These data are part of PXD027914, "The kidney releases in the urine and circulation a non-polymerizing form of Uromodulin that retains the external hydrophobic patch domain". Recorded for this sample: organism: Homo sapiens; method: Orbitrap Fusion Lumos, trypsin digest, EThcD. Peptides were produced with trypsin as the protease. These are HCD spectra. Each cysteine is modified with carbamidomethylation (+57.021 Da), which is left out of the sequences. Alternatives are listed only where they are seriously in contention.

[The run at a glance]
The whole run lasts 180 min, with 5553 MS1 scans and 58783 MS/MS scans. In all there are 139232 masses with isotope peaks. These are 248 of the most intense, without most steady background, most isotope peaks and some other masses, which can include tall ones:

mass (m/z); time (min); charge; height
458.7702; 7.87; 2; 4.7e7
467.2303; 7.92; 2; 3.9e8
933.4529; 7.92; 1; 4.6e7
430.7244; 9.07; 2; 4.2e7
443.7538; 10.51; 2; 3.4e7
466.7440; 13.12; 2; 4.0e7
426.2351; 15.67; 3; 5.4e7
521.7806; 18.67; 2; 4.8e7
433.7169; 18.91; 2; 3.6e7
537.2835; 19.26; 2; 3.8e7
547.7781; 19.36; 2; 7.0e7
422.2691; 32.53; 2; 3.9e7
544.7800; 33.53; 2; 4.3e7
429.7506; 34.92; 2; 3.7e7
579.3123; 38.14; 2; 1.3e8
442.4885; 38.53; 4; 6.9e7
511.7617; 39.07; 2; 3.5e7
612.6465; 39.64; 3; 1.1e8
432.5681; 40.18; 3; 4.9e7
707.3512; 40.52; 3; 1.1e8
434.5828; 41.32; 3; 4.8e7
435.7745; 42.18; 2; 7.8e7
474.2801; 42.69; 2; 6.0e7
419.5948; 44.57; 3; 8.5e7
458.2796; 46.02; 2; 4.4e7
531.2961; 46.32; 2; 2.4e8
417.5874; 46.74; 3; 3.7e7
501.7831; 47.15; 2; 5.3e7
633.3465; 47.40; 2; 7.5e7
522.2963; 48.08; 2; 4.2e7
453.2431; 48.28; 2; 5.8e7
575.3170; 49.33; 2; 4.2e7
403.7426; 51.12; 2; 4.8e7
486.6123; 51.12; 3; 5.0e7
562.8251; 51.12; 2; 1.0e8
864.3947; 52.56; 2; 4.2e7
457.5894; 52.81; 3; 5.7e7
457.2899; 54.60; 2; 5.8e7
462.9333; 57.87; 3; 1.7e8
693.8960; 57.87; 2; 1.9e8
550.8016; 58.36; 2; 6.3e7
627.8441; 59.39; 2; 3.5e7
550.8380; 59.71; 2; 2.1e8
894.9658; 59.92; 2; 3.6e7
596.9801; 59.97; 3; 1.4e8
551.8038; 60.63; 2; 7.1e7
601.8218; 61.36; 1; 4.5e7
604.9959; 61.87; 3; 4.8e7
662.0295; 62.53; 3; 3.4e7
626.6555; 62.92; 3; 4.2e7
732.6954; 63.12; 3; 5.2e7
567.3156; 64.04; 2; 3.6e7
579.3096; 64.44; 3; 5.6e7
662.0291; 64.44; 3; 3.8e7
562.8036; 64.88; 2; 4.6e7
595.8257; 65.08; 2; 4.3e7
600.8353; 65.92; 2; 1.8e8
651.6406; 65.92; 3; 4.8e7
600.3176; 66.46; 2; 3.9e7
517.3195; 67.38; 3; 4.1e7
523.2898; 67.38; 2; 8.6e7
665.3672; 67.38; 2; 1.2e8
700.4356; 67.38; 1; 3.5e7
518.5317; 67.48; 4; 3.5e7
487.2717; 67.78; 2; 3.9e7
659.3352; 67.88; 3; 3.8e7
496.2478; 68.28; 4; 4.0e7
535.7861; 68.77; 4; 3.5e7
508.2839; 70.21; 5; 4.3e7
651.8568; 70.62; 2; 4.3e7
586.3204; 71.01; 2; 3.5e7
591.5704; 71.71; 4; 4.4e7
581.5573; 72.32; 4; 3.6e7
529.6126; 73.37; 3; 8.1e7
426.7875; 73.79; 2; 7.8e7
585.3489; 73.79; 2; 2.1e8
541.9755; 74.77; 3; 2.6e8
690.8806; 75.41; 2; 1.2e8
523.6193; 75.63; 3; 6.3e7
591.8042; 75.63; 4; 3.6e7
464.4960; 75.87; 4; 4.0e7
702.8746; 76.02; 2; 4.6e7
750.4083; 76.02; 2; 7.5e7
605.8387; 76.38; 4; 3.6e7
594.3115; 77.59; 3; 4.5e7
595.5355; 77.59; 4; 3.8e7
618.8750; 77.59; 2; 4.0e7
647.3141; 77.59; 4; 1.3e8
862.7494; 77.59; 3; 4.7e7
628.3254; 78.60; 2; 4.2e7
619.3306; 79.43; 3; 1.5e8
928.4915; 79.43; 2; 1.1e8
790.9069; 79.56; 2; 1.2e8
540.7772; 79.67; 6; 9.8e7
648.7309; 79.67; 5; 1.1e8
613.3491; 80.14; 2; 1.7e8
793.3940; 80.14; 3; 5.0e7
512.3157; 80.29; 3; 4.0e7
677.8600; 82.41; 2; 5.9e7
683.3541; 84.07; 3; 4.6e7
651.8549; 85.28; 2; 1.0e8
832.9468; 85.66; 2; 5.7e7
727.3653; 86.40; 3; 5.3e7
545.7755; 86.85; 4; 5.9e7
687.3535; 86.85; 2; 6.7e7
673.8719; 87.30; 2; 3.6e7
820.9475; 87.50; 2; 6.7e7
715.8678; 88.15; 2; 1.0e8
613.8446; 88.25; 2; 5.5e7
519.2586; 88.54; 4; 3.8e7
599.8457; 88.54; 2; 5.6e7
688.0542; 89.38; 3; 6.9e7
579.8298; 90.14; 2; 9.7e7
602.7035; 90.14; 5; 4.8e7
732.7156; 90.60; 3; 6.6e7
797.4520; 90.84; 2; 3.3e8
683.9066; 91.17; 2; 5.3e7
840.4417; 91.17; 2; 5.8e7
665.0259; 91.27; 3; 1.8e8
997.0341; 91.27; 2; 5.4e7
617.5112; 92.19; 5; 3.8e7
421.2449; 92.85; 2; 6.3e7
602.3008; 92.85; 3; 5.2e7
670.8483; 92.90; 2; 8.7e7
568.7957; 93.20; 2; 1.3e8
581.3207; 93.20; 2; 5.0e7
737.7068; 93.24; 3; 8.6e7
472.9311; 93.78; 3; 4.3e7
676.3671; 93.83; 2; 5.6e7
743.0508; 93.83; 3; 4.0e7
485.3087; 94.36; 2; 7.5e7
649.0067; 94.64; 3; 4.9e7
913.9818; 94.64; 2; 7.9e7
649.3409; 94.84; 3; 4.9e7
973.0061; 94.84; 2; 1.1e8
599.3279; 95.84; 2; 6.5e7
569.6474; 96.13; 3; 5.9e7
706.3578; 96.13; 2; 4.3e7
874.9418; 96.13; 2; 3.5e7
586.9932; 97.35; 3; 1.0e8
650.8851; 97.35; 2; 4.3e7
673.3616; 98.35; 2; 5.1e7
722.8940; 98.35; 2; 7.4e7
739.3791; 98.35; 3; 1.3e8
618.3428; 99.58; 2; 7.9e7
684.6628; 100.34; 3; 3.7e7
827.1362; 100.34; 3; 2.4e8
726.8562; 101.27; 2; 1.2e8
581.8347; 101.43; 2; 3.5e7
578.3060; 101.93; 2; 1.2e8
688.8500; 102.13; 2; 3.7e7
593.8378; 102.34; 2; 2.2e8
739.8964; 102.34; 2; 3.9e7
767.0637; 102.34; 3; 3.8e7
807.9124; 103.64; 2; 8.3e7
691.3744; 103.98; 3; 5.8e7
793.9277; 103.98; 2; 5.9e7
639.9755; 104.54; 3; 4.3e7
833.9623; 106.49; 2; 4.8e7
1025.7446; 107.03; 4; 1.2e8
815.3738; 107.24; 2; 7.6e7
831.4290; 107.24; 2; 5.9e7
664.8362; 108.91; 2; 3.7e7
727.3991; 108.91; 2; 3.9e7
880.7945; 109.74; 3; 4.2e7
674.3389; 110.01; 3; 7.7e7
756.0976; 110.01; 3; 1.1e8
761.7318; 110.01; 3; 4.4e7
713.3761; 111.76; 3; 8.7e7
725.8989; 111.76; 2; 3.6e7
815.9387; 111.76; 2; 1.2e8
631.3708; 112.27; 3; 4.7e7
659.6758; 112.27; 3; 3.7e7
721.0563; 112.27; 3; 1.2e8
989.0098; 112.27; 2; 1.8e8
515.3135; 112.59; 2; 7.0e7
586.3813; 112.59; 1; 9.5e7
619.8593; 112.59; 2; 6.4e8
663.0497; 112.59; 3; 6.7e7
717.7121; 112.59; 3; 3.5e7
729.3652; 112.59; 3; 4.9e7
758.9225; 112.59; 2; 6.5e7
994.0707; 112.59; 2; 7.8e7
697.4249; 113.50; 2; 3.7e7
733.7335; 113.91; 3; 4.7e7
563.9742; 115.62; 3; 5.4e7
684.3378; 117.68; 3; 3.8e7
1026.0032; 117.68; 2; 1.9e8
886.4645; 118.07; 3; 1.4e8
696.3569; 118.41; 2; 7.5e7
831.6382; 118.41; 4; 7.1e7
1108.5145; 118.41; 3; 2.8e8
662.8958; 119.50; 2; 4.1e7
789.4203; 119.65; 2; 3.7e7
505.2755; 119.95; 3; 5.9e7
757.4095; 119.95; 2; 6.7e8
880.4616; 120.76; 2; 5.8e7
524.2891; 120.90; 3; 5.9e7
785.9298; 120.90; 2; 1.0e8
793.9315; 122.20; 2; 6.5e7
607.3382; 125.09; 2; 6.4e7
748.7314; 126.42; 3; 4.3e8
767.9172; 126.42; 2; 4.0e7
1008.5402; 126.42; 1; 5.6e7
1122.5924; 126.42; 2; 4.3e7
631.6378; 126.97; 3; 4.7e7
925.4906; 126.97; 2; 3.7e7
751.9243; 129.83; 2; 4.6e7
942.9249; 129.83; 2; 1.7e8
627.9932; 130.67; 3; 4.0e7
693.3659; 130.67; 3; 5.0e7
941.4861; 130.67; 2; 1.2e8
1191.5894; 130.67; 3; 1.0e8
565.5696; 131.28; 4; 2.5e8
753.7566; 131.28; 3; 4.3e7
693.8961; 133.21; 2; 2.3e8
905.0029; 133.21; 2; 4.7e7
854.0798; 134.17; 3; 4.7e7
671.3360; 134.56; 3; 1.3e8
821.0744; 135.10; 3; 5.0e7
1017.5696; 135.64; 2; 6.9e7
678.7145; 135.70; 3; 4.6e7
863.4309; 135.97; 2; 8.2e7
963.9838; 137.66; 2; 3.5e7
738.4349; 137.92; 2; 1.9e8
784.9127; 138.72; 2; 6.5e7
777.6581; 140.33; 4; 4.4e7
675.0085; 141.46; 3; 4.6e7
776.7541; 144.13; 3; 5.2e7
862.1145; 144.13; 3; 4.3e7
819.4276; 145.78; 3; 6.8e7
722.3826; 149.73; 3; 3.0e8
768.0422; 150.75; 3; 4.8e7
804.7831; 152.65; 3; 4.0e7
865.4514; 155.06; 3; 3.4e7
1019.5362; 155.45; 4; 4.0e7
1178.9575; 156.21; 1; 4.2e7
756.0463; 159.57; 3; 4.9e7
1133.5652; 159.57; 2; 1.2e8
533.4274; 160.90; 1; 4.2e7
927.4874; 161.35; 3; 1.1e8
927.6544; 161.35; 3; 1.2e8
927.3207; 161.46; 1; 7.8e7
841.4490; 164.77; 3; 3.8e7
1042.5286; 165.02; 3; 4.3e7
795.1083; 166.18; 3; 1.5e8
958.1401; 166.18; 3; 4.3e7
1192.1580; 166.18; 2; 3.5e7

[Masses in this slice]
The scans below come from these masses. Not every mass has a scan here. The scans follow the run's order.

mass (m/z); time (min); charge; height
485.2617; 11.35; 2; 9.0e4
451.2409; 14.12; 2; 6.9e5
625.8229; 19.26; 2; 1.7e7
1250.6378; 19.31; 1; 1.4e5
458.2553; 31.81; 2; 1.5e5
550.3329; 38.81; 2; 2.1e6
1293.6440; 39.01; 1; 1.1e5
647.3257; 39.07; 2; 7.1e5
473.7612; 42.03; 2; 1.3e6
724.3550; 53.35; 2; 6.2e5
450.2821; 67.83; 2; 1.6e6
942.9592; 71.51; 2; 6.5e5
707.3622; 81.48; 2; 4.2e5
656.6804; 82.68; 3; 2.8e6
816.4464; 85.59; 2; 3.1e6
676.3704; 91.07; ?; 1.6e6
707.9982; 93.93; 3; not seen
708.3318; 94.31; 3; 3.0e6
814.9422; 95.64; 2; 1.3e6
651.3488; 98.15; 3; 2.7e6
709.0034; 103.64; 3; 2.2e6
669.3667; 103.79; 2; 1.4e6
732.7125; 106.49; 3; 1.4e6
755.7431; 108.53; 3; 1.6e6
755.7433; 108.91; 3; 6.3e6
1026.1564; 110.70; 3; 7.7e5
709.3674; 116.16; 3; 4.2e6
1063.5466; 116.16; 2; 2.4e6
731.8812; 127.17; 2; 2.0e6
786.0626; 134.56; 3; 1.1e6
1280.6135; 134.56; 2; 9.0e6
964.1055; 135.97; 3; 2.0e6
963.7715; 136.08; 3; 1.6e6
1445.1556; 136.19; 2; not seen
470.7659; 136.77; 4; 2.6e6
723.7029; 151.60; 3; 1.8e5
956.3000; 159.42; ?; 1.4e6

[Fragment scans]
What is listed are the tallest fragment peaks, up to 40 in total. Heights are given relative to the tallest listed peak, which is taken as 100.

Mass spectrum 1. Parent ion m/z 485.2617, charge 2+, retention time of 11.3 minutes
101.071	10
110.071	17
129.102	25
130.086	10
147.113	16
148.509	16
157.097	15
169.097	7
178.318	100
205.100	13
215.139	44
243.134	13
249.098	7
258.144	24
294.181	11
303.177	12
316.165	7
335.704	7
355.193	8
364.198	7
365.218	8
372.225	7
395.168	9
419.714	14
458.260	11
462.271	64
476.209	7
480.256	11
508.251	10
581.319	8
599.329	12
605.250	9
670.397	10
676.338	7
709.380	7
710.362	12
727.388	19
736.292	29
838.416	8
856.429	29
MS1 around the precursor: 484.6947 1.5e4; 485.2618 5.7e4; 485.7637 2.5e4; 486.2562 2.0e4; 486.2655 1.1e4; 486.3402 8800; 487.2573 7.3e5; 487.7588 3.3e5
Fragment matches:
| m/z | ion |
|---|---|
| 101.071 | immonium Q |
| 110.071 | immonium H |
| 129.102 | y1-H2O |
| 130.086 | y1-NH3 |
| 147.113 | y1 |
| 169.097 | internal PA |
| 215.139 | a2 |
| 243.134 | b2 |
| 294.181 | y2 |
| 316.165 | internal PAF |
| 364.198 | y6++ |
| 365.218 | y3 |
| 395.168 | internal EQH |
| 419.714 | y7-H2O++ |
| 462.271 | y4 |
| 480.256 | a4 |
| 508.251 | b4 |
| 599.329 | y5 |
| 676.338 | b6 |
| 710.362 | y6-NH3 |
| 727.388 | y6 |
| 838.416 | y7-H2O |
| 856.429 | y7 |
Suggested sequence: LEQHPAFK (prob. 0.99)

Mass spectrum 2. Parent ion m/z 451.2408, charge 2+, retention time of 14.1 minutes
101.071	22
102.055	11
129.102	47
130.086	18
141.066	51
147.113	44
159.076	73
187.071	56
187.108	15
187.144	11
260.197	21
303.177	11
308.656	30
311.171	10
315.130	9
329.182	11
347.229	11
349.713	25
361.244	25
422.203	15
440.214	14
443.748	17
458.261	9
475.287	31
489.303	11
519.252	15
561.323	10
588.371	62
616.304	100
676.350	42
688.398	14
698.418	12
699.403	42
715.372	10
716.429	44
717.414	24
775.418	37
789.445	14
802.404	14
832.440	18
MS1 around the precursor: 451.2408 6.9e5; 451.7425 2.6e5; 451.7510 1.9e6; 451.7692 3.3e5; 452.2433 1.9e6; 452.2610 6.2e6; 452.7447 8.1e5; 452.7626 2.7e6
Fragment matches:
| m/z | ion |
|---|---|
| 101.071 | immonium Q |
| 102.055 | immonium E |
| 187.108 | b2 |
| 303.177 | y2 |
| 308.656 | y5++ |
| 519.252 | y4 |
| 616.304 | y5 |
| 715.372 | y6 |
| 802.404 | y7 |
Suggested sequence: VSVPSEQR (prob. 0.90)

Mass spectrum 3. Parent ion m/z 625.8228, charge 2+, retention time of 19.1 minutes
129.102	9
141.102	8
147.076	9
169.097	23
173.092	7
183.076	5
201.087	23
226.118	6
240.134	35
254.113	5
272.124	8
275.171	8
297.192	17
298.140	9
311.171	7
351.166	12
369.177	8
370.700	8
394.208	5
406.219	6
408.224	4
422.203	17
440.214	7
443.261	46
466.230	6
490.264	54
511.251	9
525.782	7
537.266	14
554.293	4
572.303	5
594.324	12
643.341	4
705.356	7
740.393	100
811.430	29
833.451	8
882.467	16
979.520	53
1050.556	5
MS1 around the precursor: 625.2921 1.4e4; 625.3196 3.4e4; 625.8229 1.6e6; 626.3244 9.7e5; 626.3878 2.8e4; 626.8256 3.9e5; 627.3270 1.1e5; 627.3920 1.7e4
Fragment matches:
| m/z | ion |
|---|---|
| 141.102 | internal AP-CO |
| 147.076 | y1 |
| 169.097 | internal AP |
| 173.092 | a2 |
| 183.076 | b2-H2O |
| 201.087 | b2 |
| 240.134 | internal AAP |
| 254.113 | b3-H2O |
| 272.124 | b3 |
| 275.171 | y2 |
| 297.192 | internal PAK |
| 298.140 | internal PAE |
| 311.171 | internal AAPA |
| 351.166 | b4-H2O |
| 369.177 | b4 |
| 370.700 | y7++ |
| 406.219 | y8++ |
| 408.224 | internal PAAPA |
| 422.203 | b5-H2O |
| 440.214 | b5 |
| 443.261 | y4 |
| 466.230 | internal PAEPA |
| 490.264 | y10++ |
| 511.251 | b6 |
| 525.782 | y11++ |
| 537.266 | internal PAAPAE |
| 554.293 | y5-H2O |
| 572.303 | y5 |
| 594.324 | internal PAEPAK |
| 643.341 | y6 |
| 740.393 | y7 |
| 811.430 | y8 |
| 882.467 | y9 |
| 979.520 | y10 |
| 1050.556 | y11 |
Suggested sequence: EAAPAAPAEPAKQ (prob. 0.99)

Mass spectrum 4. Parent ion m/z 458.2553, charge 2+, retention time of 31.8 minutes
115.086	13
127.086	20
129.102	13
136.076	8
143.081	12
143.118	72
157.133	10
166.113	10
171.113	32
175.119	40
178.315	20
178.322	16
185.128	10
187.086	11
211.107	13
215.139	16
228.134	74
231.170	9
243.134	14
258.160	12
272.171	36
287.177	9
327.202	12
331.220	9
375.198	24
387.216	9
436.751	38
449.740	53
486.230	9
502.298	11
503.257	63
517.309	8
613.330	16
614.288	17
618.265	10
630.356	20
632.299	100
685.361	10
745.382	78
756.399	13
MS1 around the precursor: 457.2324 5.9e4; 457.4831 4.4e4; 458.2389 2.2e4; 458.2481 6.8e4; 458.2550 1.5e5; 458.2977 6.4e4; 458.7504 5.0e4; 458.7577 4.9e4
Fragment matches:
| m/z | ion |
|---|---|
| 115.086 | a2 |
| 143.081 | b2 |
| 175.119 | y1 |
| 287.177 | y4++ |
| 387.216 | y6++ |
| 449.740 | precursor-NH3++ |
| 685.361 | y5-NH3 |
| 756.399 | y6-NH3 |
Suggested sequence: AAAELRER (prob. 0.50)

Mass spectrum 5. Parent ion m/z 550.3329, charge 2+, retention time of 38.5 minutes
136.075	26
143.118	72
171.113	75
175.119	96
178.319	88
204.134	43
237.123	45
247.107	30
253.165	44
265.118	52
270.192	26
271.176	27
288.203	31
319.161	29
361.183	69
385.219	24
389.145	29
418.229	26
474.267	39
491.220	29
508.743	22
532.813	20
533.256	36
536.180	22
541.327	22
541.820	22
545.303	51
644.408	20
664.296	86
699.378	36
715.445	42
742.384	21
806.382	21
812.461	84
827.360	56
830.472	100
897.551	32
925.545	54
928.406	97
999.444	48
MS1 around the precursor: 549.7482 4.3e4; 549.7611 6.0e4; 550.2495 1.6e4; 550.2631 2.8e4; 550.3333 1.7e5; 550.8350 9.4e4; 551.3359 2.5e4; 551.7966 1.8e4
Fragment matches:
| m/z | ion |
|---|---|
| 175.119 | y1 |
| 253.165 | b2-NH3 |
| 270.192 | b2 |
| 271.176 | y2-NH3 |
| 288.203 | y2 |
| 385.219 | b3 |
| 541.327 | precursor-H2O++ |
| 541.820 | precursor-NH3++ |
| 644.408 | y6 |
| 699.378 | b7 |
| 715.445 | y7 |
| 812.461 | b8 |
| 830.472 | y8 |
| 897.551 | a9 |
| 925.545 | b9 |
Suggested sequence: LRDAATALLR (prob. 0.60) / LRDAAATLLR (prob. 0.35)
More than one peptide fits the precursor and some of the fragments.
Apparently also in the isolation window: VATYMDVDGK (2+), giving b2 171.113, y2 204.134, y3 319.161, y4 418.229, y5 533.256, y6 664.296, y7 827.360, y8 928.406, y9 999.444

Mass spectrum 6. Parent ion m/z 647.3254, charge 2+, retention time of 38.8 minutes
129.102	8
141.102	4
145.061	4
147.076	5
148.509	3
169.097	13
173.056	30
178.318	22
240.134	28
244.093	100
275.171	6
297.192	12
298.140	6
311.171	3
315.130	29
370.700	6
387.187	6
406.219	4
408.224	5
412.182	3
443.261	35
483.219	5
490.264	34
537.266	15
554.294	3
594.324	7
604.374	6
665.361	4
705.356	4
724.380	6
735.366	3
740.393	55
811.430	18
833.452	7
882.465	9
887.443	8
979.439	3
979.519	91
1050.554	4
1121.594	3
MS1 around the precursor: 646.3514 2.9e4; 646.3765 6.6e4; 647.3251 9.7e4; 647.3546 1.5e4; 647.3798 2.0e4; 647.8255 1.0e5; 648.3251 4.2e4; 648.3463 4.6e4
Compared with scan 3, the neutral mass is about 43.01 Da heavier. Shared peaks include scan 3's y7, y7++, y8, y8++, y9, y10, y10++ and y11. Shifted by that mass: that scan's b2 to 244.093, b3 to 315.130, b4 to 412.182, b5 to 483.219.
Fragment matches:
| m/z | ion |
|---|---|
| 141.102 | internal AP-CO |
| 145.061 | a1 |
| 147.076 | y1 |
| 169.097 | internal AP |
| 173.056 | b1 |
| 240.134 | internal AAP |
| 244.093 | b2 |
| 275.171 | y2 |
| 297.192 | internal PAK |
| 298.140 | internal PAE |
| 311.171 | internal AAPA |
| 315.130 | b3 |
| 370.700 | y7++ |
| 406.219 | y8++ |
| 408.224 | internal PAAPA |
| 412.182 | b4 |
| 443.261 | y4 |
| 483.219 | b5 |
| 490.264 | y10++ |
| 537.266 | internal PAAPAE |
| 554.294 | y5-H2O |
| 594.324 | internal PAEPAK |
| 740.393 | y7 |
| 811.430 | y8 |
| 882.465 | y9 |
| 979.519 | y10 |
| 1050.554 | y11 |
| 1121.594 | y12 |
Suggested sequence: (+43.01)-EAAPAAPAEPAKQ (prob. 0.90)

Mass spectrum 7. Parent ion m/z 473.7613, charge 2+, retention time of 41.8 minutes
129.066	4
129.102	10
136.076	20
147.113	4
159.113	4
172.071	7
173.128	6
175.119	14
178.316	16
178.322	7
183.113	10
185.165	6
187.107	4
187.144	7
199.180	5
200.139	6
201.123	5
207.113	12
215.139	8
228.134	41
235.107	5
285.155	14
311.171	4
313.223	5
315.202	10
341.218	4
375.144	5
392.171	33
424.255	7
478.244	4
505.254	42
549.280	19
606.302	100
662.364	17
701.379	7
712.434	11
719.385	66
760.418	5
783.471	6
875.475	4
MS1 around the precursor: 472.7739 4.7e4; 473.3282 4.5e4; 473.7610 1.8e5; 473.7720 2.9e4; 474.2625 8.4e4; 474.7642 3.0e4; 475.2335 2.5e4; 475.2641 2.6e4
Fragment matches:
| m/z | ion |
|---|---|
| 172.071 | b2 |
| 175.119 | y1 |
| 285.155 | b3 |
| 478.244 | y4 |
| 549.280 | y5 |
| 662.364 | y6 |
Suggested sequence: NGLIAATMR (prob. 0.90)

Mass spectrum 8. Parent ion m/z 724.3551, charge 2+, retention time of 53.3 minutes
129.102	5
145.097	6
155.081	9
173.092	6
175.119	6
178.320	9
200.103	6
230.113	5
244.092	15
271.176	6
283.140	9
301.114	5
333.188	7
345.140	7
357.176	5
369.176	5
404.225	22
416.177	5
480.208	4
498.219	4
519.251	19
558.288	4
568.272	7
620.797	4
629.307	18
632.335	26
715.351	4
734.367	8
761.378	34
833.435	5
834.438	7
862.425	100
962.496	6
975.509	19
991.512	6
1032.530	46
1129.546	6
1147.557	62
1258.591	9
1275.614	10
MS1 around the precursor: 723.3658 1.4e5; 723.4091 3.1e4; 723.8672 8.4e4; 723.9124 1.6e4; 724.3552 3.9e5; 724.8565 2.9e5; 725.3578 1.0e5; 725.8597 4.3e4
Fragment matches:
| m/z | ion |
|---|---|
| 145.097 | a2 |
| 155.081 | b2-H2O |
| 173.092 | b2 |
| 175.119 | y1 |
| 230.113 | internal TQ |
| 244.092 | internal QD |
| 283.140 | b3-H2O |
| 301.114 | internal QDG |
| 333.188 | y3 |
| 345.140 | internal TQD |
| 404.225 | y4 |
| 416.177 | b4 |
| 519.251 | y5 |
| 568.272 | b6-H2O |
| 629.307 | y12-H2O++ |
| 632.335 | y6 |
| 715.351 | precursor-H2O++ |
| 761.378 | y7 |
| 862.425 | y8 |
| 975.509 | y9 |
| 1032.530 | y10 |
| 1129.546 | y11-H2O |
| 1147.557 | y11 |
| 1258.591 | y12-NH3 |
| 1275.614 | y12 |
Suggested sequence: ATQDGLTELDASAR (prob. 0.99)

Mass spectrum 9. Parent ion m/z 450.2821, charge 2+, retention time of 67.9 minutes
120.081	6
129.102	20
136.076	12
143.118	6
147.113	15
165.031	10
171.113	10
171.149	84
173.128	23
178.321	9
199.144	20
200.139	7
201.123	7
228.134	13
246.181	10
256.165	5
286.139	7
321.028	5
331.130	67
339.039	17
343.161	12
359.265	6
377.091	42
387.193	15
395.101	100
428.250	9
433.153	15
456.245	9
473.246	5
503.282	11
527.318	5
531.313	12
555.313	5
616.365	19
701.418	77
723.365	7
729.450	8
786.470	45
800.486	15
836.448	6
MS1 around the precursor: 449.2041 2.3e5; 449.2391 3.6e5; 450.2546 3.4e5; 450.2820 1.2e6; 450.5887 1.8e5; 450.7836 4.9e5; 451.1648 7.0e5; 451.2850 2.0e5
Fragment matches:
| m/z | ion |
|---|---|
| 129.102 | y1-H2O |
| 143.118 | a2 |
| 147.113 | y1 |
| 171.113 | b2 |
| 503.282 | y4 |
| 616.365 | y5 |
| 729.450 | y6 |
| 786.470 | y7 |
Suggested sequence: IGILNLEK (prob. 0.65) / IGLLNLEK (prob. 0.25)
Leucine and isoleucine cannot be told apart here.

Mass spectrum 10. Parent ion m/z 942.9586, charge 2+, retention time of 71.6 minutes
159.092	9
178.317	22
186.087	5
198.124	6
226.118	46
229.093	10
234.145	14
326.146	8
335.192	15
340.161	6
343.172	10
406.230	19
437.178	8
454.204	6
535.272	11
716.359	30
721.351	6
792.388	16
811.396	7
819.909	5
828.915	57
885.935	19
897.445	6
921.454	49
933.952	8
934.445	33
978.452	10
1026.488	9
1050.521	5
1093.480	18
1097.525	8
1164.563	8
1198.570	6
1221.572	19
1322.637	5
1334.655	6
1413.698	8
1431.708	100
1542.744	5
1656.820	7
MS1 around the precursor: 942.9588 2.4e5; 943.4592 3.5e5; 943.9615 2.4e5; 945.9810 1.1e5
Fragment matches:
| m/z | ion |
|---|---|
| 159.092 | immonium W |
| 198.124 | internal PQ-CO |
| 226.118 | internal PQ |
| 229.093 | b2 |
| 234.145 | y2 |
| 326.146 | b3 |
| 335.192 | y3 |
| 340.161 | internal NPQ |
| 406.230 | y4 |
| 437.178 | b4-NH3 |
| 454.204 | b4 |
| 535.272 | y5 |
| 716.359 | y13++ |
| 721.351 | y6 |
| 792.388 | y7 |
| 819.909 | y15-H2O++ |
| 828.915 | y15++ |
| 885.935 | y16++ |
| 933.952 | precursor-H2O++ |
| 934.445 | precursor-NH3++ |
| 978.452 | y9 |
| 1093.480 | y10 |
| 1164.563 | b11 |
| 1221.572 | y11 |
| 1334.655 | y12 |
| 1413.698 | y13-H2O |
| 1431.708 | y13 |
| 1542.744 | y14-NH3 |
| 1656.820 | y15 |
Suggested sequence: (+43.01)-ANPQPIKDADAWEATSK (prob. 0.85)

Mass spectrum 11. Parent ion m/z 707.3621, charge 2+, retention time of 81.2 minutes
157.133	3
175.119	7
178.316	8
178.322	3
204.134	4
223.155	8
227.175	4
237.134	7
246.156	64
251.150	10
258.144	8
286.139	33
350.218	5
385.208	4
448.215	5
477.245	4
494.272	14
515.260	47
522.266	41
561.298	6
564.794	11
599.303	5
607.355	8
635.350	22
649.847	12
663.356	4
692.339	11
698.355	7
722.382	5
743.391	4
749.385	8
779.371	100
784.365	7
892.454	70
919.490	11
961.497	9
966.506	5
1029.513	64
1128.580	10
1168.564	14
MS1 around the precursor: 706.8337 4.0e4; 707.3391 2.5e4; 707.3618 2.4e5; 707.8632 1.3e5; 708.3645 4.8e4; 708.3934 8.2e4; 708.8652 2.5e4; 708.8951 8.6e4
Fragment matches:
| m/z | ion |
|---|---|
| 175.119 | y1 |
| 223.155 | internal HI-CO |
| 237.134 | internal VH |
| 246.156 | y2 |
| 251.150 | internal HI |
| 258.144 | a3 |
| 286.139 | b3 |
| 350.218 | internal LVH |
| 385.208 | b4 |
| 448.215 | y4 |
| 494.272 | a5 |
| 515.260 | y9++ |
| 522.266 | b5 |
| 561.298 | y5 |
| 564.794 | y10++ |
| 607.355 | a6 |
| 635.350 | b6 |
| 649.847 | y12++ |
| 692.339 | y6 |
| 698.355 | precursor-H2O++ |
| 722.382 | b7 |
| 779.371 | y7 |
| 892.454 | y8 |
| 966.506 | b9 |
| 1029.513 | y9 |
| 1128.580 | y10 |
| 1168.564 | b11 |
Suggested sequence: DGLVHISMLSDAR (prob. 0.99)

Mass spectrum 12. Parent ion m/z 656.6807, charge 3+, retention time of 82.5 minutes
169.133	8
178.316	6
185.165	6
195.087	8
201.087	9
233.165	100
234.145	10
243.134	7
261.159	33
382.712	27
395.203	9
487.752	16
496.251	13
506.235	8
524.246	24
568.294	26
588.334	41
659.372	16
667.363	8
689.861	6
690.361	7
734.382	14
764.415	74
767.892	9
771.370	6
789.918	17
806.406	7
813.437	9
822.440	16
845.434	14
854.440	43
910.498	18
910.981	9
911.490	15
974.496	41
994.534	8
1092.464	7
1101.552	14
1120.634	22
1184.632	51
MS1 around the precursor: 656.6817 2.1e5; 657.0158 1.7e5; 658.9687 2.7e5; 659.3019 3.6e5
Fragment matches:
| m/z | ion |
|---|---|
| 195.087 | internal GH |
| 233.165 | a2 |
| 234.145 | y2 |
| 261.159 | b2 |
| 487.752 | y10++ |
| 588.334 | y6 |
| 659.372 | y7 |
| 689.861 | y14++ |
| 690.361 | y14++ 13C |
| 767.892 | b15++ |
| 806.406 | y8 |
| 822.440 | y17-CH4SO++ |
| 845.434 | y17-H2O++ |
| 854.440 | y17++ |
| 910.498 | y10-CH4SO |
| 910.981 | y18++ |
| 911.490 | y18++ 13C |
| 974.496 | y10 |
| 994.534 | b9 |
| 1120.634 | y12-CH4SO |
| 1184.632 | y12 |
Suggested sequence: FLE(+14.02)SVGHPLPAM(+15.99)APGSLSK (prob. 0.45)

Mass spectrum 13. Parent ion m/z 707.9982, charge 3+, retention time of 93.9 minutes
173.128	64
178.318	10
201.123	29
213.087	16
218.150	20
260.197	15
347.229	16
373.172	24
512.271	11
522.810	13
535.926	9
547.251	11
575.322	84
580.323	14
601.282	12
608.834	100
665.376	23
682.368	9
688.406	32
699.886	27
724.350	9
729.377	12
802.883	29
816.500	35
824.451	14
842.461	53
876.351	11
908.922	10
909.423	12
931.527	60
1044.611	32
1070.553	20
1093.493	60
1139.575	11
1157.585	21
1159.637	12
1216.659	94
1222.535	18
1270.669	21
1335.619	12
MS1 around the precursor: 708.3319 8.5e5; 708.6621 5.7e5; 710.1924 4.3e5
Fragment matches:
| m/z | ion |
|---|---|
| 201.123 | y2-NH3 |
| 218.150 | y2 |
| 547.251 | y9++ |
| 802.883 | y14++ |
| 908.922 | y16++ |
| 909.423 | y16++ 13C |
| 1093.493 | y9 |
| 1222.535 | y10 |
| 1335.619 | y11 |
Suggested sequence: AAYPDPTALEPESHYFDAK (prob. 0.90)
Apparently also in the isolation window: SLGDLDKLPMSLK (2+), giving y2 260.197, y3 347.229, b4 373.172, y5 575.322, b6 601.282, y6 688.406, b7 729.377, y7 816.500, b8 842.461, y8 931.527, y9 1044.611, b10 1070.553, b11 1157.585, y10 1159.637, y11 1216.659, b12 1270.669

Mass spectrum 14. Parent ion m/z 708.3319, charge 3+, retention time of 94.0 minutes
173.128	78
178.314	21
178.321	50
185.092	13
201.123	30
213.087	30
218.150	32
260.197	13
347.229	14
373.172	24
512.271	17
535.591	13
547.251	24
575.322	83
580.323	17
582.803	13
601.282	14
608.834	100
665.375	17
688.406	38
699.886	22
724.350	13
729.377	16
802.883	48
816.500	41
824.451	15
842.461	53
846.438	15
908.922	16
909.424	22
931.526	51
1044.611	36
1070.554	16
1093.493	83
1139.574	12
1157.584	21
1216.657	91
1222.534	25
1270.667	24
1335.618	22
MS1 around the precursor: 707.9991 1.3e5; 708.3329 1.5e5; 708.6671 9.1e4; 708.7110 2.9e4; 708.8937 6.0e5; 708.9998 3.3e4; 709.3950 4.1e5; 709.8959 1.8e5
Fragment matches:
| m/z | ion |
|---|---|
| 201.123 | y2-NH3 |
| 218.150 | y2 |
| 512.271 | internal PTALE |
| 547.251 | y9++ |
| 802.883 | y14++ |
| 908.922 | y16++ |
| 909.424 | y16++ 13C |
| 1093.493 | y9 |
| 1222.534 | y10 |
| 1335.618 | y11 |
Suggested sequence: AAYPDPTALEPESHYFDAK as its M+1 isotope (prob. 0.90)

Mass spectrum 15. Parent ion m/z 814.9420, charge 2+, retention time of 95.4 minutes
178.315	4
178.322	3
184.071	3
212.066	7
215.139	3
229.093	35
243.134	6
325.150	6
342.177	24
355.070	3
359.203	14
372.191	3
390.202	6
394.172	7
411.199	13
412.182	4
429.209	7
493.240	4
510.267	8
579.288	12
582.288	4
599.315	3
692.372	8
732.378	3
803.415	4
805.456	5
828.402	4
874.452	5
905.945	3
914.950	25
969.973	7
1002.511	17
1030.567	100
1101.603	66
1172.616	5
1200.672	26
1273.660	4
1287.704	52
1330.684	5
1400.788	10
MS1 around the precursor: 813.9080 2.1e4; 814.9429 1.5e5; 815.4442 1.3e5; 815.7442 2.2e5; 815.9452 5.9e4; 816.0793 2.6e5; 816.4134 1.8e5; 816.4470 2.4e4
Fragment matches:
| m/z | ion |
|---|---|
| 212.066 | b2-NH3 |
| 229.093 | b2 |
| 325.150 | b3-NH3 |
| 342.177 | b3 |
| 359.203 | y3 |
| 411.199 | b4-H2O |
| 412.182 | b4-NH3 |
| 429.209 | b4 |
| 510.267 | b5-H2O |
| 579.288 | y5 |
| 582.288 | b6-NH3 |
| 599.315 | b6 |
| 692.372 | y6 |
| 805.456 | y7 |
| 1030.567 | y9 |
| 1101.603 | y10 |
| 1200.672 | y11 |
| 1287.704 | y12 |
| 1400.788 | y13 |
Suggested sequence: NNLSVAPQLLGYPSR (prob. 0.99)
Apparently also in the isolation window: ELFVQPASGDAGTAVGAAAYVSHAR (3+), giving b2 243.134, b3 390.202, y6 732.378, y7 803.415, y8 874.452, y10 1002.511, y12 1172.616, y13 1273.660, y14 1330.684

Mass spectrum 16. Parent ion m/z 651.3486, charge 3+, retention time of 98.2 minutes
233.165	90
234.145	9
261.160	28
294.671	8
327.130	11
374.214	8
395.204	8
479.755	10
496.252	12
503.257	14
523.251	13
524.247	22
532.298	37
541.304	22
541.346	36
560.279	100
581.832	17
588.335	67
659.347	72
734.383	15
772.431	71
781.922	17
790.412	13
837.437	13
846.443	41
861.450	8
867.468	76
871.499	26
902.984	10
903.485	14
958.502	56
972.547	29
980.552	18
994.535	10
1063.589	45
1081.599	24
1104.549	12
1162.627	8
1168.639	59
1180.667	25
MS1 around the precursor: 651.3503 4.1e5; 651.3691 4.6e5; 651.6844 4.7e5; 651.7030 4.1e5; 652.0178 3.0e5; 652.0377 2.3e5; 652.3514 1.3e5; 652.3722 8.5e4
Fragment matches: none
Suggested sequence: no reliable match

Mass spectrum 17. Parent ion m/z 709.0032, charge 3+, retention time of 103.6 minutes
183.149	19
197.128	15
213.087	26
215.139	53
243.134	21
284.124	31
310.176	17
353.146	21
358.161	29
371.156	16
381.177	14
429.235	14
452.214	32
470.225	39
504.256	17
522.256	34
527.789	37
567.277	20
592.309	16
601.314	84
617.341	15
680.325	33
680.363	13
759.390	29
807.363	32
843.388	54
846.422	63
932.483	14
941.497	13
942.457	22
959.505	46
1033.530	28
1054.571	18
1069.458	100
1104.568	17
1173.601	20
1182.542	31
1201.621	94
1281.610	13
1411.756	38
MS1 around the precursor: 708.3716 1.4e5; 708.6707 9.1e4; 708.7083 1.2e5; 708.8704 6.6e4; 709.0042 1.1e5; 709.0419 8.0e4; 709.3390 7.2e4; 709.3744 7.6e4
Fragment matches: none
Suggested sequence: not identified
Some peaks fit a peptide that may have been co-isolated: ELPDASVPIPATDTVIHYGK (3+), giving b2 243.134, y4 504.256, y5 617.341, y8 932.483, y9 1033.530, y10 1104.568, y11 1201.621, y13 1411.756

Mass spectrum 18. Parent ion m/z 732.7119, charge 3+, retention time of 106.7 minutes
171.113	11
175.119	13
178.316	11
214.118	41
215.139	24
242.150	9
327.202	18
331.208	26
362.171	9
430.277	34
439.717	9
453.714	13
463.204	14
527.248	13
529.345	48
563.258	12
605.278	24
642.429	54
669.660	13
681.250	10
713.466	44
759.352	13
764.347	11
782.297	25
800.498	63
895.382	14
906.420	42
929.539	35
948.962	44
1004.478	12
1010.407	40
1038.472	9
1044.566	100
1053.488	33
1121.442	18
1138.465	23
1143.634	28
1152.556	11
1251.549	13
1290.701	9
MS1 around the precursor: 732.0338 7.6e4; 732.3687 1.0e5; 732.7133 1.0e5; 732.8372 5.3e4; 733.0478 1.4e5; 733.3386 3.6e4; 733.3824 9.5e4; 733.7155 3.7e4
Fragment matches:
| m/z | ion |
|---|---|
| 175.119 | y1 |
| 331.208 | y3 |
| 362.171 | internal FVD |
| 430.277 | y4 |
| 453.714 | b9++ |
| 463.204 | internal PNHN |
| 527.248 | b10++ |
| 529.345 | y5 |
| 605.278 | b6 |
| 642.429 | y6 |
| 713.466 | y7 |
| 759.352 | b8 |
| 800.498 | y8 |
| 906.420 | b9 |
| 929.539 | y9 |
| 1044.566 | y10 |
| 1053.488 | b10 |
| 1143.634 | y11 |
| 1152.556 | b11 |
| 1290.701 | y12 |
Suggested sequence: AAPNHNPGFFVDESALVVGVR (prob. 0.99)

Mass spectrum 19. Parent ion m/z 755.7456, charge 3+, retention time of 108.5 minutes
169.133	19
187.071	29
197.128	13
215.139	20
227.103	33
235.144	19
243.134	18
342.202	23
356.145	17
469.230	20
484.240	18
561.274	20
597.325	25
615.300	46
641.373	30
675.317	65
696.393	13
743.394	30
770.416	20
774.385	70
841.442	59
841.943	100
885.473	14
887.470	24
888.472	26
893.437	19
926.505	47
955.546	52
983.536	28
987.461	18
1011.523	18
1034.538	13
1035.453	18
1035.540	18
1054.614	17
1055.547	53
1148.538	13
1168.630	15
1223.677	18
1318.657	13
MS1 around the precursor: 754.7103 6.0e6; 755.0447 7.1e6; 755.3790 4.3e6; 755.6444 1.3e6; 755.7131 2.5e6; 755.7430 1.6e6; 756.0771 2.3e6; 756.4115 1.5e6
Fragment matches:
| m/z | ion |
|---|---|
| 187.071 | b2 |
| 243.134 | y2-NH3 |
| 356.145 | internal PEE |
| 469.230 | internal PEEI |
| 484.240 | internal KPEE |
| 597.325 | b6 |
| 615.300 | y5 |
| 743.394 | y6 |
| 885.473 | y15++ |
| 955.546 | y8 |
| 983.536 | y17++ |
| 1054.614 | y9 |
| 1223.677 | y10-NH3 |
Suggested sequence: EGLPVTADKNWVIVKPEEIQ (prob. 0.90)

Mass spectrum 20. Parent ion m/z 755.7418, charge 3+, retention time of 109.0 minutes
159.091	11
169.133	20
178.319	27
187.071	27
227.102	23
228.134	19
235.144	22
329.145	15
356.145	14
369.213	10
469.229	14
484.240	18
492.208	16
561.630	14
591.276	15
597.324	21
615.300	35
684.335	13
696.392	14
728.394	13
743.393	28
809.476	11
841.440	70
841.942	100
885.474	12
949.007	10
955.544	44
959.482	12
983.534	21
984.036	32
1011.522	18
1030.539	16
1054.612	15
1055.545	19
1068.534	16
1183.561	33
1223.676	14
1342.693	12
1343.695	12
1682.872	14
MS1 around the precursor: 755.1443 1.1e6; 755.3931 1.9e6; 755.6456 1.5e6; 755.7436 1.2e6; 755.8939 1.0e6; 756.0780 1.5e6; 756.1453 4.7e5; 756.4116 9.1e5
Same precursor as scan 19 and at about the same time. The peaks in common include scan 19's b2, b6, y5, y6, y8, y9, y15++ and y17++.
Fragment matches:
| m/z | ion |
|---|---|
| 159.091 | immonium W |
| 187.071 | b2 |
| 356.145 | internal PEE |
| 369.213 | internal PVTA |
| 469.229 | internal PEEI |
| 484.240 | internal KPEE |
| 597.324 | b6 |
| 615.300 | y5 |
| 743.393 | y6 |
| 885.474 | y15++ |
| 955.544 | y8 |
| 983.534 | y17++ |
| 984.036 | y17++ 13C |
| 1054.612 | y9 |
| 1223.676 | y10-NH3 |
Suggested sequence: EGLPVTADKNWVIVKPEEIQ (prob. 0.90)
Apparently also in the isolation window: YVNDVPTGIYTIPEISSIGKNEHELTK (4+), giving b4 492.208, b5 591.276, b9 959.482, y9 1055.545, y12 1342.693

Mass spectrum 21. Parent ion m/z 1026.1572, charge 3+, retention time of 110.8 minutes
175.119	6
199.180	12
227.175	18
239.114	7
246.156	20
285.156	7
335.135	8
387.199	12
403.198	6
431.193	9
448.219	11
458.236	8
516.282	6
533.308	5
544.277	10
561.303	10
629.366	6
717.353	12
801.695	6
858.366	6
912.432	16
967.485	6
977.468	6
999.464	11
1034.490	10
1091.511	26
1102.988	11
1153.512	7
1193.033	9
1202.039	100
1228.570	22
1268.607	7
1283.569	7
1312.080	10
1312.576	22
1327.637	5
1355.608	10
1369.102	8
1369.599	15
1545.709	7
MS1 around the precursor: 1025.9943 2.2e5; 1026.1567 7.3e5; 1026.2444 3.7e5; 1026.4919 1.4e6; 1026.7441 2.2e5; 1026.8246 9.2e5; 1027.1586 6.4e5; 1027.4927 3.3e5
Fragment matches: none
Suggested sequence: unidentified

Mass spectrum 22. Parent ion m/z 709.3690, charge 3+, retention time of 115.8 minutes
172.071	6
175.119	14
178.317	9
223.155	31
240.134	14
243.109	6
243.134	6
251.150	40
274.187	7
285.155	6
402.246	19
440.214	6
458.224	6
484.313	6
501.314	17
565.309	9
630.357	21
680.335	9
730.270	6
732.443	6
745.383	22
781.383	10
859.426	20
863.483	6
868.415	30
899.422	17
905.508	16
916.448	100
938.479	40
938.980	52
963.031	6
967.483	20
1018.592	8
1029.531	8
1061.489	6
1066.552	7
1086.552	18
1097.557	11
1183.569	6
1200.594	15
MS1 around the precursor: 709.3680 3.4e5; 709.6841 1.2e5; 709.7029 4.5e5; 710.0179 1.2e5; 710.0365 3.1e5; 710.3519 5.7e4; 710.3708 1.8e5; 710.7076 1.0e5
Fragment matches:
| m/z | ion |
|---|---|
| 172.071 | internal NG |
| 175.119 | y1 |
| 240.134 | b3-H2O |
| 243.109 | internal NGA |
| 243.134 | internal LE |
| 274.187 | y2 |
| 285.155 | internal LNG |
| 402.246 | y3 |
| 440.214 | b5-H2O |
| 458.224 | b5 |
| 501.314 | y4 |
| 630.357 | y5 |
| 745.383 | y6 |
| 859.426 | y7 |
| 899.422 | y8-NH3 |
| 916.448 | y8 |
| 1029.531 | y9 |
| 1086.552 | y10 |
| 1097.557 | b12 |
| 1183.569 | y11-NH3 |
| 1200.594 | y11 |
Suggested sequence: GSLEALNGALNGLGNDEVQVR (prob. 0.99)

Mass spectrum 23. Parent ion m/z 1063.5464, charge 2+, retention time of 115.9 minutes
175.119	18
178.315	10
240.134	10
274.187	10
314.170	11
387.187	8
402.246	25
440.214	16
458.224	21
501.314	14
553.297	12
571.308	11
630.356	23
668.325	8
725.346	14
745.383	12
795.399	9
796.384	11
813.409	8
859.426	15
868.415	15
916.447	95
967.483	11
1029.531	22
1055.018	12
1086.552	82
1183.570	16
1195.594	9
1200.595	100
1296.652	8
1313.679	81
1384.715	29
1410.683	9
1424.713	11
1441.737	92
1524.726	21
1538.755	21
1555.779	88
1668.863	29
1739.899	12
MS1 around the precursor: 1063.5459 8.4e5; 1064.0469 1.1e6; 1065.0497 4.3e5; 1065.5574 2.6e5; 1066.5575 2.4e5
Same neutral mass as scan 22, at another charge and at about the same time. The peaks in common include scan 22's y4, y5, y6, y7, y8, y9, y10 and y11.
Fragment matches:
| m/z | ion |
|---|---|
| 175.119 | y1 |
| 240.134 | b3-H2O |
| 274.187 | y2 |
| 314.170 | internal LEA |
| 387.187 | b4 |
| 402.246 | y3 |
| 440.214 | b5-H2O |
| 458.224 | b5 |
| 501.314 | y4 |
| 553.297 | b6-H2O |
| 571.308 | b6 |
| 630.356 | y5 |
| 668.325 | b7-NH3 |
| 725.346 | b8-NH3 |
| 745.383 | y6 |
| 795.399 | b9-H2O |
| 796.384 | b9-NH3 |
| 813.409 | b9 |
| 859.426 | y7 |
| 916.447 | y8 |
| 1029.531 | y9 |
| 1086.552 | y10 |
| 1183.570 | y11-NH3 |
| 1200.595 | y11 |
| 1296.652 | y12-NH3 |
| 1313.679 | y12 |
| 1384.715 | y13 |
| 1424.713 | y14-NH3 |
| 1441.737 | y14 |
| 1538.755 | y15-NH3 |
| 1555.779 | y15 |
| 1668.863 | y16 |
| 1739.899 | y17 |
Suggested sequence: GSLEALNGALNGLGNDEVQVR (prob. 0.99)

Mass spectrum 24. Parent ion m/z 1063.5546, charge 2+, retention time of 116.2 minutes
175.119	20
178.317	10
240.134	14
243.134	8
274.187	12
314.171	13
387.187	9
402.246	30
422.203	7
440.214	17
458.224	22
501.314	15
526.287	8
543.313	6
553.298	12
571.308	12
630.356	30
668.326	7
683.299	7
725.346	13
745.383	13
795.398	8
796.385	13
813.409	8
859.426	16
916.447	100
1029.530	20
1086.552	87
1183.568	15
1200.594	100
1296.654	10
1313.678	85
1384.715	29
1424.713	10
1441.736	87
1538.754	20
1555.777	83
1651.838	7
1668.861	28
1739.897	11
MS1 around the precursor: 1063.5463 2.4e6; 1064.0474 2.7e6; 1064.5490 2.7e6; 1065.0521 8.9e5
The same neutral mass as scan 22, at another charge and at about the same time. Shared peaks include scan 22's y4, y5, y6, y7, y8, y9, y10 and y11.
Fragment matches:
| m/z | ion |
|---|---|
| 175.119 | y1 |
| 240.134 | b3-H2O |
| 243.134 | internal LE |
| 274.187 | y2 |
| 314.171 | internal LEA |
| 387.187 | b4 |
| 402.246 | y3 |
| 440.214 | b5-H2O |
| 458.224 | b5 |
| 501.314 | y4 |
| 543.313 | a6 |
| 553.298 | b6-H2O |
| 571.308 | b6 |
| 630.356 | y5 |
| 668.326 | b7-NH3 |
| 725.346 | b8-NH3 |
| 745.383 | y6 |
| 795.398 | b9-H2O |
| 796.385 | b9-NH3 |
| 813.409 | b9 |
| 859.426 | y7 |
| 916.447 | y8 |
| 1029.530 | y9 |
| 1086.552 | y10 |
| 1183.568 | y11-NH3 |
| 1200.594 | y11 |
| 1296.654 | y12-NH3 |
| 1313.678 | y12 |
| 1384.715 | y13 |
| 1424.713 | y14-NH3 |
| 1441.736 | y14 |
| 1538.754 | y15-NH3 |
| 1555.777 | y15 |
| 1651.838 | y16-NH3 |
| 1668.861 | y16 |
| 1739.897 | y17 |
Suggested sequence: GSLEALNGALNGLGNDEVQVR (prob. 0.90)

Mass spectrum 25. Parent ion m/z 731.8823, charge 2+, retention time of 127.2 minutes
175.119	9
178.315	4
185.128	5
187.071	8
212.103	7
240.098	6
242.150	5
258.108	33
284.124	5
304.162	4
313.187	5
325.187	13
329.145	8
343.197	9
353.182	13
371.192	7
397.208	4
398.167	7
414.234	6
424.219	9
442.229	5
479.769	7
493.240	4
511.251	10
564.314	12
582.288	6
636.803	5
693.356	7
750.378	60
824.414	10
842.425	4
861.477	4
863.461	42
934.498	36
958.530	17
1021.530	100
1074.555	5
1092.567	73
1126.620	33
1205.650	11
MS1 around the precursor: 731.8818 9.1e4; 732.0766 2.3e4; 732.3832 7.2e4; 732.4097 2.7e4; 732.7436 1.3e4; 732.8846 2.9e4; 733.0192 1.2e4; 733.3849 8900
Fragment matches:
| m/z | ion |
|---|---|
| 175.119 | y1 |
| 185.128 | internal AL |
| 187.071 | b2 |
| 240.098 | b3-H2O |
| 242.150 | internal GAL |
| 258.108 | b3 |
| 304.162 | y2 |
| 313.187 | internal GALA |
| 343.197 | a4 |
| 353.182 | b4-H2O |
| 371.192 | b4 |
| 414.234 | a5 |
| 424.219 | b5-H2O |
| 442.229 | b5 |
| 511.251 | b6-H2O |
| 564.314 | y4 |
| 582.288 | b7-H2O |
| 693.356 | y5 |
| 750.378 | y6 |
| 863.461 | y7 |
| 934.498 | y8 |
| 1021.530 | y9 |
| 1074.555 | y10-H2O |
| 1092.567 | y10 |
| 1205.650 | y11 |
Suggested sequence: EGALASALGEFIER (prob. 0.99)

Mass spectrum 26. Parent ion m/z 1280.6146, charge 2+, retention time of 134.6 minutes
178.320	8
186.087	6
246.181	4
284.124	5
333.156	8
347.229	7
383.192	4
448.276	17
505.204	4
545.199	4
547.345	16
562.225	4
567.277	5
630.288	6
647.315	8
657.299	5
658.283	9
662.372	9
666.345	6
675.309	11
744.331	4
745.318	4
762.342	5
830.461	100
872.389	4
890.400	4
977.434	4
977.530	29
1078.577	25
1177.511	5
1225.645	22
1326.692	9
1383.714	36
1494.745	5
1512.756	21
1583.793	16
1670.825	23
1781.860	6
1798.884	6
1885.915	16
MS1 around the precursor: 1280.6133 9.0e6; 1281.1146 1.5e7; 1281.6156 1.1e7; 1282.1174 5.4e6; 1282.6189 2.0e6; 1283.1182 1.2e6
Fragment matches: none
Suggested sequence: unassigned

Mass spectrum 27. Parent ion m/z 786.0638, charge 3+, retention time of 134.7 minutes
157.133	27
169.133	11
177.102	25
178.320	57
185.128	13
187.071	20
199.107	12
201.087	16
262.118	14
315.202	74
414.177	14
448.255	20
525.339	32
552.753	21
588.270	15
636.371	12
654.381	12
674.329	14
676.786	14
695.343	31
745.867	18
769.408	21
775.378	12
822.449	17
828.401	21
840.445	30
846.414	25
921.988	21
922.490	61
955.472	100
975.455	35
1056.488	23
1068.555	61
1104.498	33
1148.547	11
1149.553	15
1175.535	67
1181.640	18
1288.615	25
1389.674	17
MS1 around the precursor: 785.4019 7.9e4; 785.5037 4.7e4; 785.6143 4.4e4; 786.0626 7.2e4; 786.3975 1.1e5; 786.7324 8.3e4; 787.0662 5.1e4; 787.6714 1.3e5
Fragment matches: none
Suggested sequence: unassigned

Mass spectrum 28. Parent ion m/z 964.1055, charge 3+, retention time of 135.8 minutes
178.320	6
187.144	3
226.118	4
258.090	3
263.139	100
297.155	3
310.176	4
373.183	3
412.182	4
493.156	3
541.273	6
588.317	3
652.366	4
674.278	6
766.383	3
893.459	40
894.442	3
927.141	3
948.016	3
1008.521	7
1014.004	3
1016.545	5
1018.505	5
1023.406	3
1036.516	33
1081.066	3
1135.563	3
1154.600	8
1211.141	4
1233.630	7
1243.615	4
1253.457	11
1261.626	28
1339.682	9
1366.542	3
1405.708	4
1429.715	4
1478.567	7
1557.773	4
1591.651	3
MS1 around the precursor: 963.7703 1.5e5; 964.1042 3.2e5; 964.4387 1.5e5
Fragment matches:
| m/z | ion |
|---|---|
| 226.118 | internal PQ |
| 263.139 | y2 |
| 297.155 | internal APQ |
| 373.183 | b3 |
| 412.182 | internal PAQD |
| 493.156 | internal FDDD |
| 541.273 | b5 |
| 674.278 | internal PAQDFD |
| 766.383 | b7 |
| 894.442 | b8 |
| 1008.521 | a10 |
| 1018.505 | b10-H2O |
| 1036.516 | b10 |
| 1233.630 | a12 |
| 1243.615 | b12-H2O |
| 1261.626 | b12 |
| 1429.715 | b14 |
| 1557.773 | b15 |
Suggested sequence: ESRPAPQQAAPQPAQDFDSFDDDIPF as its M+1 isotope (prob. 0.90)

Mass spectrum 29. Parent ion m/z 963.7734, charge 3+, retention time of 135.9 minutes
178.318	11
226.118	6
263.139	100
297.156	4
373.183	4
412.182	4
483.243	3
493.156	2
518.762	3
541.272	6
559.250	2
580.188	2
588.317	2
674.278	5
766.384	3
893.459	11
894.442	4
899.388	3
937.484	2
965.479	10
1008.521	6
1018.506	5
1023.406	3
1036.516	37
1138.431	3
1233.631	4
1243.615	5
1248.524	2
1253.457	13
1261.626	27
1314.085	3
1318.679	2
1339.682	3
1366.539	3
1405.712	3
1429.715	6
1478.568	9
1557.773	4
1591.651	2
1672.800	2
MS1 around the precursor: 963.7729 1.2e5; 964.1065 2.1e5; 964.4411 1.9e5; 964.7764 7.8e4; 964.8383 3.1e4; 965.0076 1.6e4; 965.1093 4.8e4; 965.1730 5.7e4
Fragment matches:
| m/z | ion |
|---|---|
| 226.118 | internal PQ |
| 263.139 | y2 |
| 297.156 | internal APQ |
| 373.183 | b3 |
| 412.182 | internal PAQD |
| 483.243 | b9++ |
| 493.156 | internal FDDD |
| 518.762 | b10++ |
| 541.272 | b5 |
| 559.250 | internal PAQDF |
| 674.278 | internal PAQDFD |
| 766.384 | b7 |
| 894.442 | b8 |
| 937.484 | a9 |
| 965.479 | b9 |
| 1008.521 | a10 |
| 1018.506 | b10-H2O |
| 1036.516 | b10 |
| 1233.631 | a12 |
| 1243.615 | b12-H2O |
| 1261.626 | b12 |
| 1314.085 | b24++ |
| 1429.715 | b14 |
| 1557.773 | b15 |
| 1672.800 | b16 |
Suggested sequence: ESRPAPQQAAPQPAQDFDSFDDDIPF (prob. 0.90)

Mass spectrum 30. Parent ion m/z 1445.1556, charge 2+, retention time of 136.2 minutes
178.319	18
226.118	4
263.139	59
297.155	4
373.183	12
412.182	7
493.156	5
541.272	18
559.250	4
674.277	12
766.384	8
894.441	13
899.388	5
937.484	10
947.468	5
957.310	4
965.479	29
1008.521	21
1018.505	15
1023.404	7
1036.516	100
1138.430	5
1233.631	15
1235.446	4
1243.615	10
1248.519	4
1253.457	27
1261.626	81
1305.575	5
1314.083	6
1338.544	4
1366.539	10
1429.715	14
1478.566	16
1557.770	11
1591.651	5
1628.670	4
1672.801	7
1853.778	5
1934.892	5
Same neutral mass as scan 29, in a different charge state and at about the same time. Shared peaks include that scan's b9, b10, b12, b14, b15, b16, b24++ and y2.
Fragment matches:
| m/z | ion |
|---|---|
| 226.118 | internal PQ |
| 263.139 | y2 |
| 297.155 | internal APQ |
| 373.183 | b3 |
| 412.182 | internal PAQD |
| 493.156 | internal FDDD |
| 541.272 | b5 |
| 559.250 | internal PAQDF |
| 674.277 | internal PAQDFD |
| 766.384 | b7 |
| 894.441 | b8 |
| 937.484 | a9 |
| 947.468 | b9-H2O |
| 965.479 | b9 |
| 1008.521 | a10 |
| 1018.505 | b10-H2O |
| 1036.516 | b10 |
| 1233.631 | a12 |
| 1243.615 | b12-H2O |
| 1261.626 | b12 |
| 1305.575 | b24-NH3++ |
| 1314.083 | b24++ |
| 1429.715 | b14 |
| 1557.770 | b15 |
| 1628.670 | y14 |
| 1672.801 | b16 |
| 1853.778 | y16 |
| 1934.892 | b18 |
Suggested sequence: ESRPAPQQAAPQPAQDFDSFDDDIPF (prob. 0.90)

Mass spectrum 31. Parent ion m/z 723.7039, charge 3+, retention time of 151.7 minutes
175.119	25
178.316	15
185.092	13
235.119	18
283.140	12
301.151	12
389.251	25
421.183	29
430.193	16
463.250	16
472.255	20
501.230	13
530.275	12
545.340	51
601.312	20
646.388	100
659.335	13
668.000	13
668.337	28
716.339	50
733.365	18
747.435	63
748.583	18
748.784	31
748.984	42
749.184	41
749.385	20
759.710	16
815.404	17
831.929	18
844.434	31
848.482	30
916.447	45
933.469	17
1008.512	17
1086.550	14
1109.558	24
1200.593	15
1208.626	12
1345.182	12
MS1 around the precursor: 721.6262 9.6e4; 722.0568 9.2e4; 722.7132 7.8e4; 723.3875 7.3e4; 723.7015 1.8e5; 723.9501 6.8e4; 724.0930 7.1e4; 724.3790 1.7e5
Fragment matches:
| m/z | ion |
|---|---|
| 175.119 | y1 |
| 283.140 | b3-H2O |
| 301.151 | b3 |
| 430.193 | b4 |
| 501.230 | b5 |
| 916.447 | y8 |
| 1086.550 | y10 |
| 1200.593 | y11 |
Suggested sequence: (+43.01)-GSLEALNGALNGLGNDEVQVR (prob. 0.35)

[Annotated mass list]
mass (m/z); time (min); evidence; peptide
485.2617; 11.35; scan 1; LEQHPAFK
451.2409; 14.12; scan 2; VSVPSEQR
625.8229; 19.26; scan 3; EAAPAAPAEPAKQ
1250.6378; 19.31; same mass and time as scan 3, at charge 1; EAAPAAPAEPAKQ
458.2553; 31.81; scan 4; AAAELRER (only a guess)
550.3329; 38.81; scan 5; LRDAATALLR (uncertain)
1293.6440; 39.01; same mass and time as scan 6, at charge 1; (+43.01)-EAAPAAPAEPAKQ
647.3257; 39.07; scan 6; (+43.01)-EAAPAAPAEPAKQ
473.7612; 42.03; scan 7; NGLIAATMR
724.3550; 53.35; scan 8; ATQDGLTELDASAR
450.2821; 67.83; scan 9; IGILNLEK (I or L uncertain)
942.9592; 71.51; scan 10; (+43.01)-ANPQPIKDADAWEATSK
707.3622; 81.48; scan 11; DGLVHISMLSDAR
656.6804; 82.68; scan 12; FLE(+14.02)SVGHPLPAM(+15.99)APGSLSK (only a guess)
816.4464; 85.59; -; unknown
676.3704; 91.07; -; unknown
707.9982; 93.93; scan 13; AAYPDPTALEPESHYFDAK
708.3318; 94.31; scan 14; AAYPDPTALEPESHYFDAK as its M+1 isotope
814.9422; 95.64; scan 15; NNLSVAPQLLGYPSR
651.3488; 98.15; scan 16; unknown
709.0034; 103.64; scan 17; unknown
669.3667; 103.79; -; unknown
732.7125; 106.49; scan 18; AAPNHNPGFFVDESALVVGVR
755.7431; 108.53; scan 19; EGLPVTADKNWVIVKPEEIQ
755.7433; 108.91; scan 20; EGLPVTADKNWVIVKPEEIQ
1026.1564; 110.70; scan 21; unknown
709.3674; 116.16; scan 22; GSLEALNGALNGLGNDEVQVR
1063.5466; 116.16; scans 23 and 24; GSLEALNGALNGLGNDEVQVR
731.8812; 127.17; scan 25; EGALASALGEFIER
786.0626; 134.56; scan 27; unknown
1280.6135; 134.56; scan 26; unknown
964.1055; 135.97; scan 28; ESRPAPQQAAPQPAQDFDSFDDDIPF as its M+1 isotope
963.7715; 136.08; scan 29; ESRPAPQQAAPQPAQDFDSFDDDIPF
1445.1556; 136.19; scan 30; ESRPAPQQAAPQPAQDFDSFDDDIPF
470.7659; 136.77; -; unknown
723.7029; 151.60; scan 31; (+43.01)-GSLEALNGALNGLGNDEVQVR (only a guess)
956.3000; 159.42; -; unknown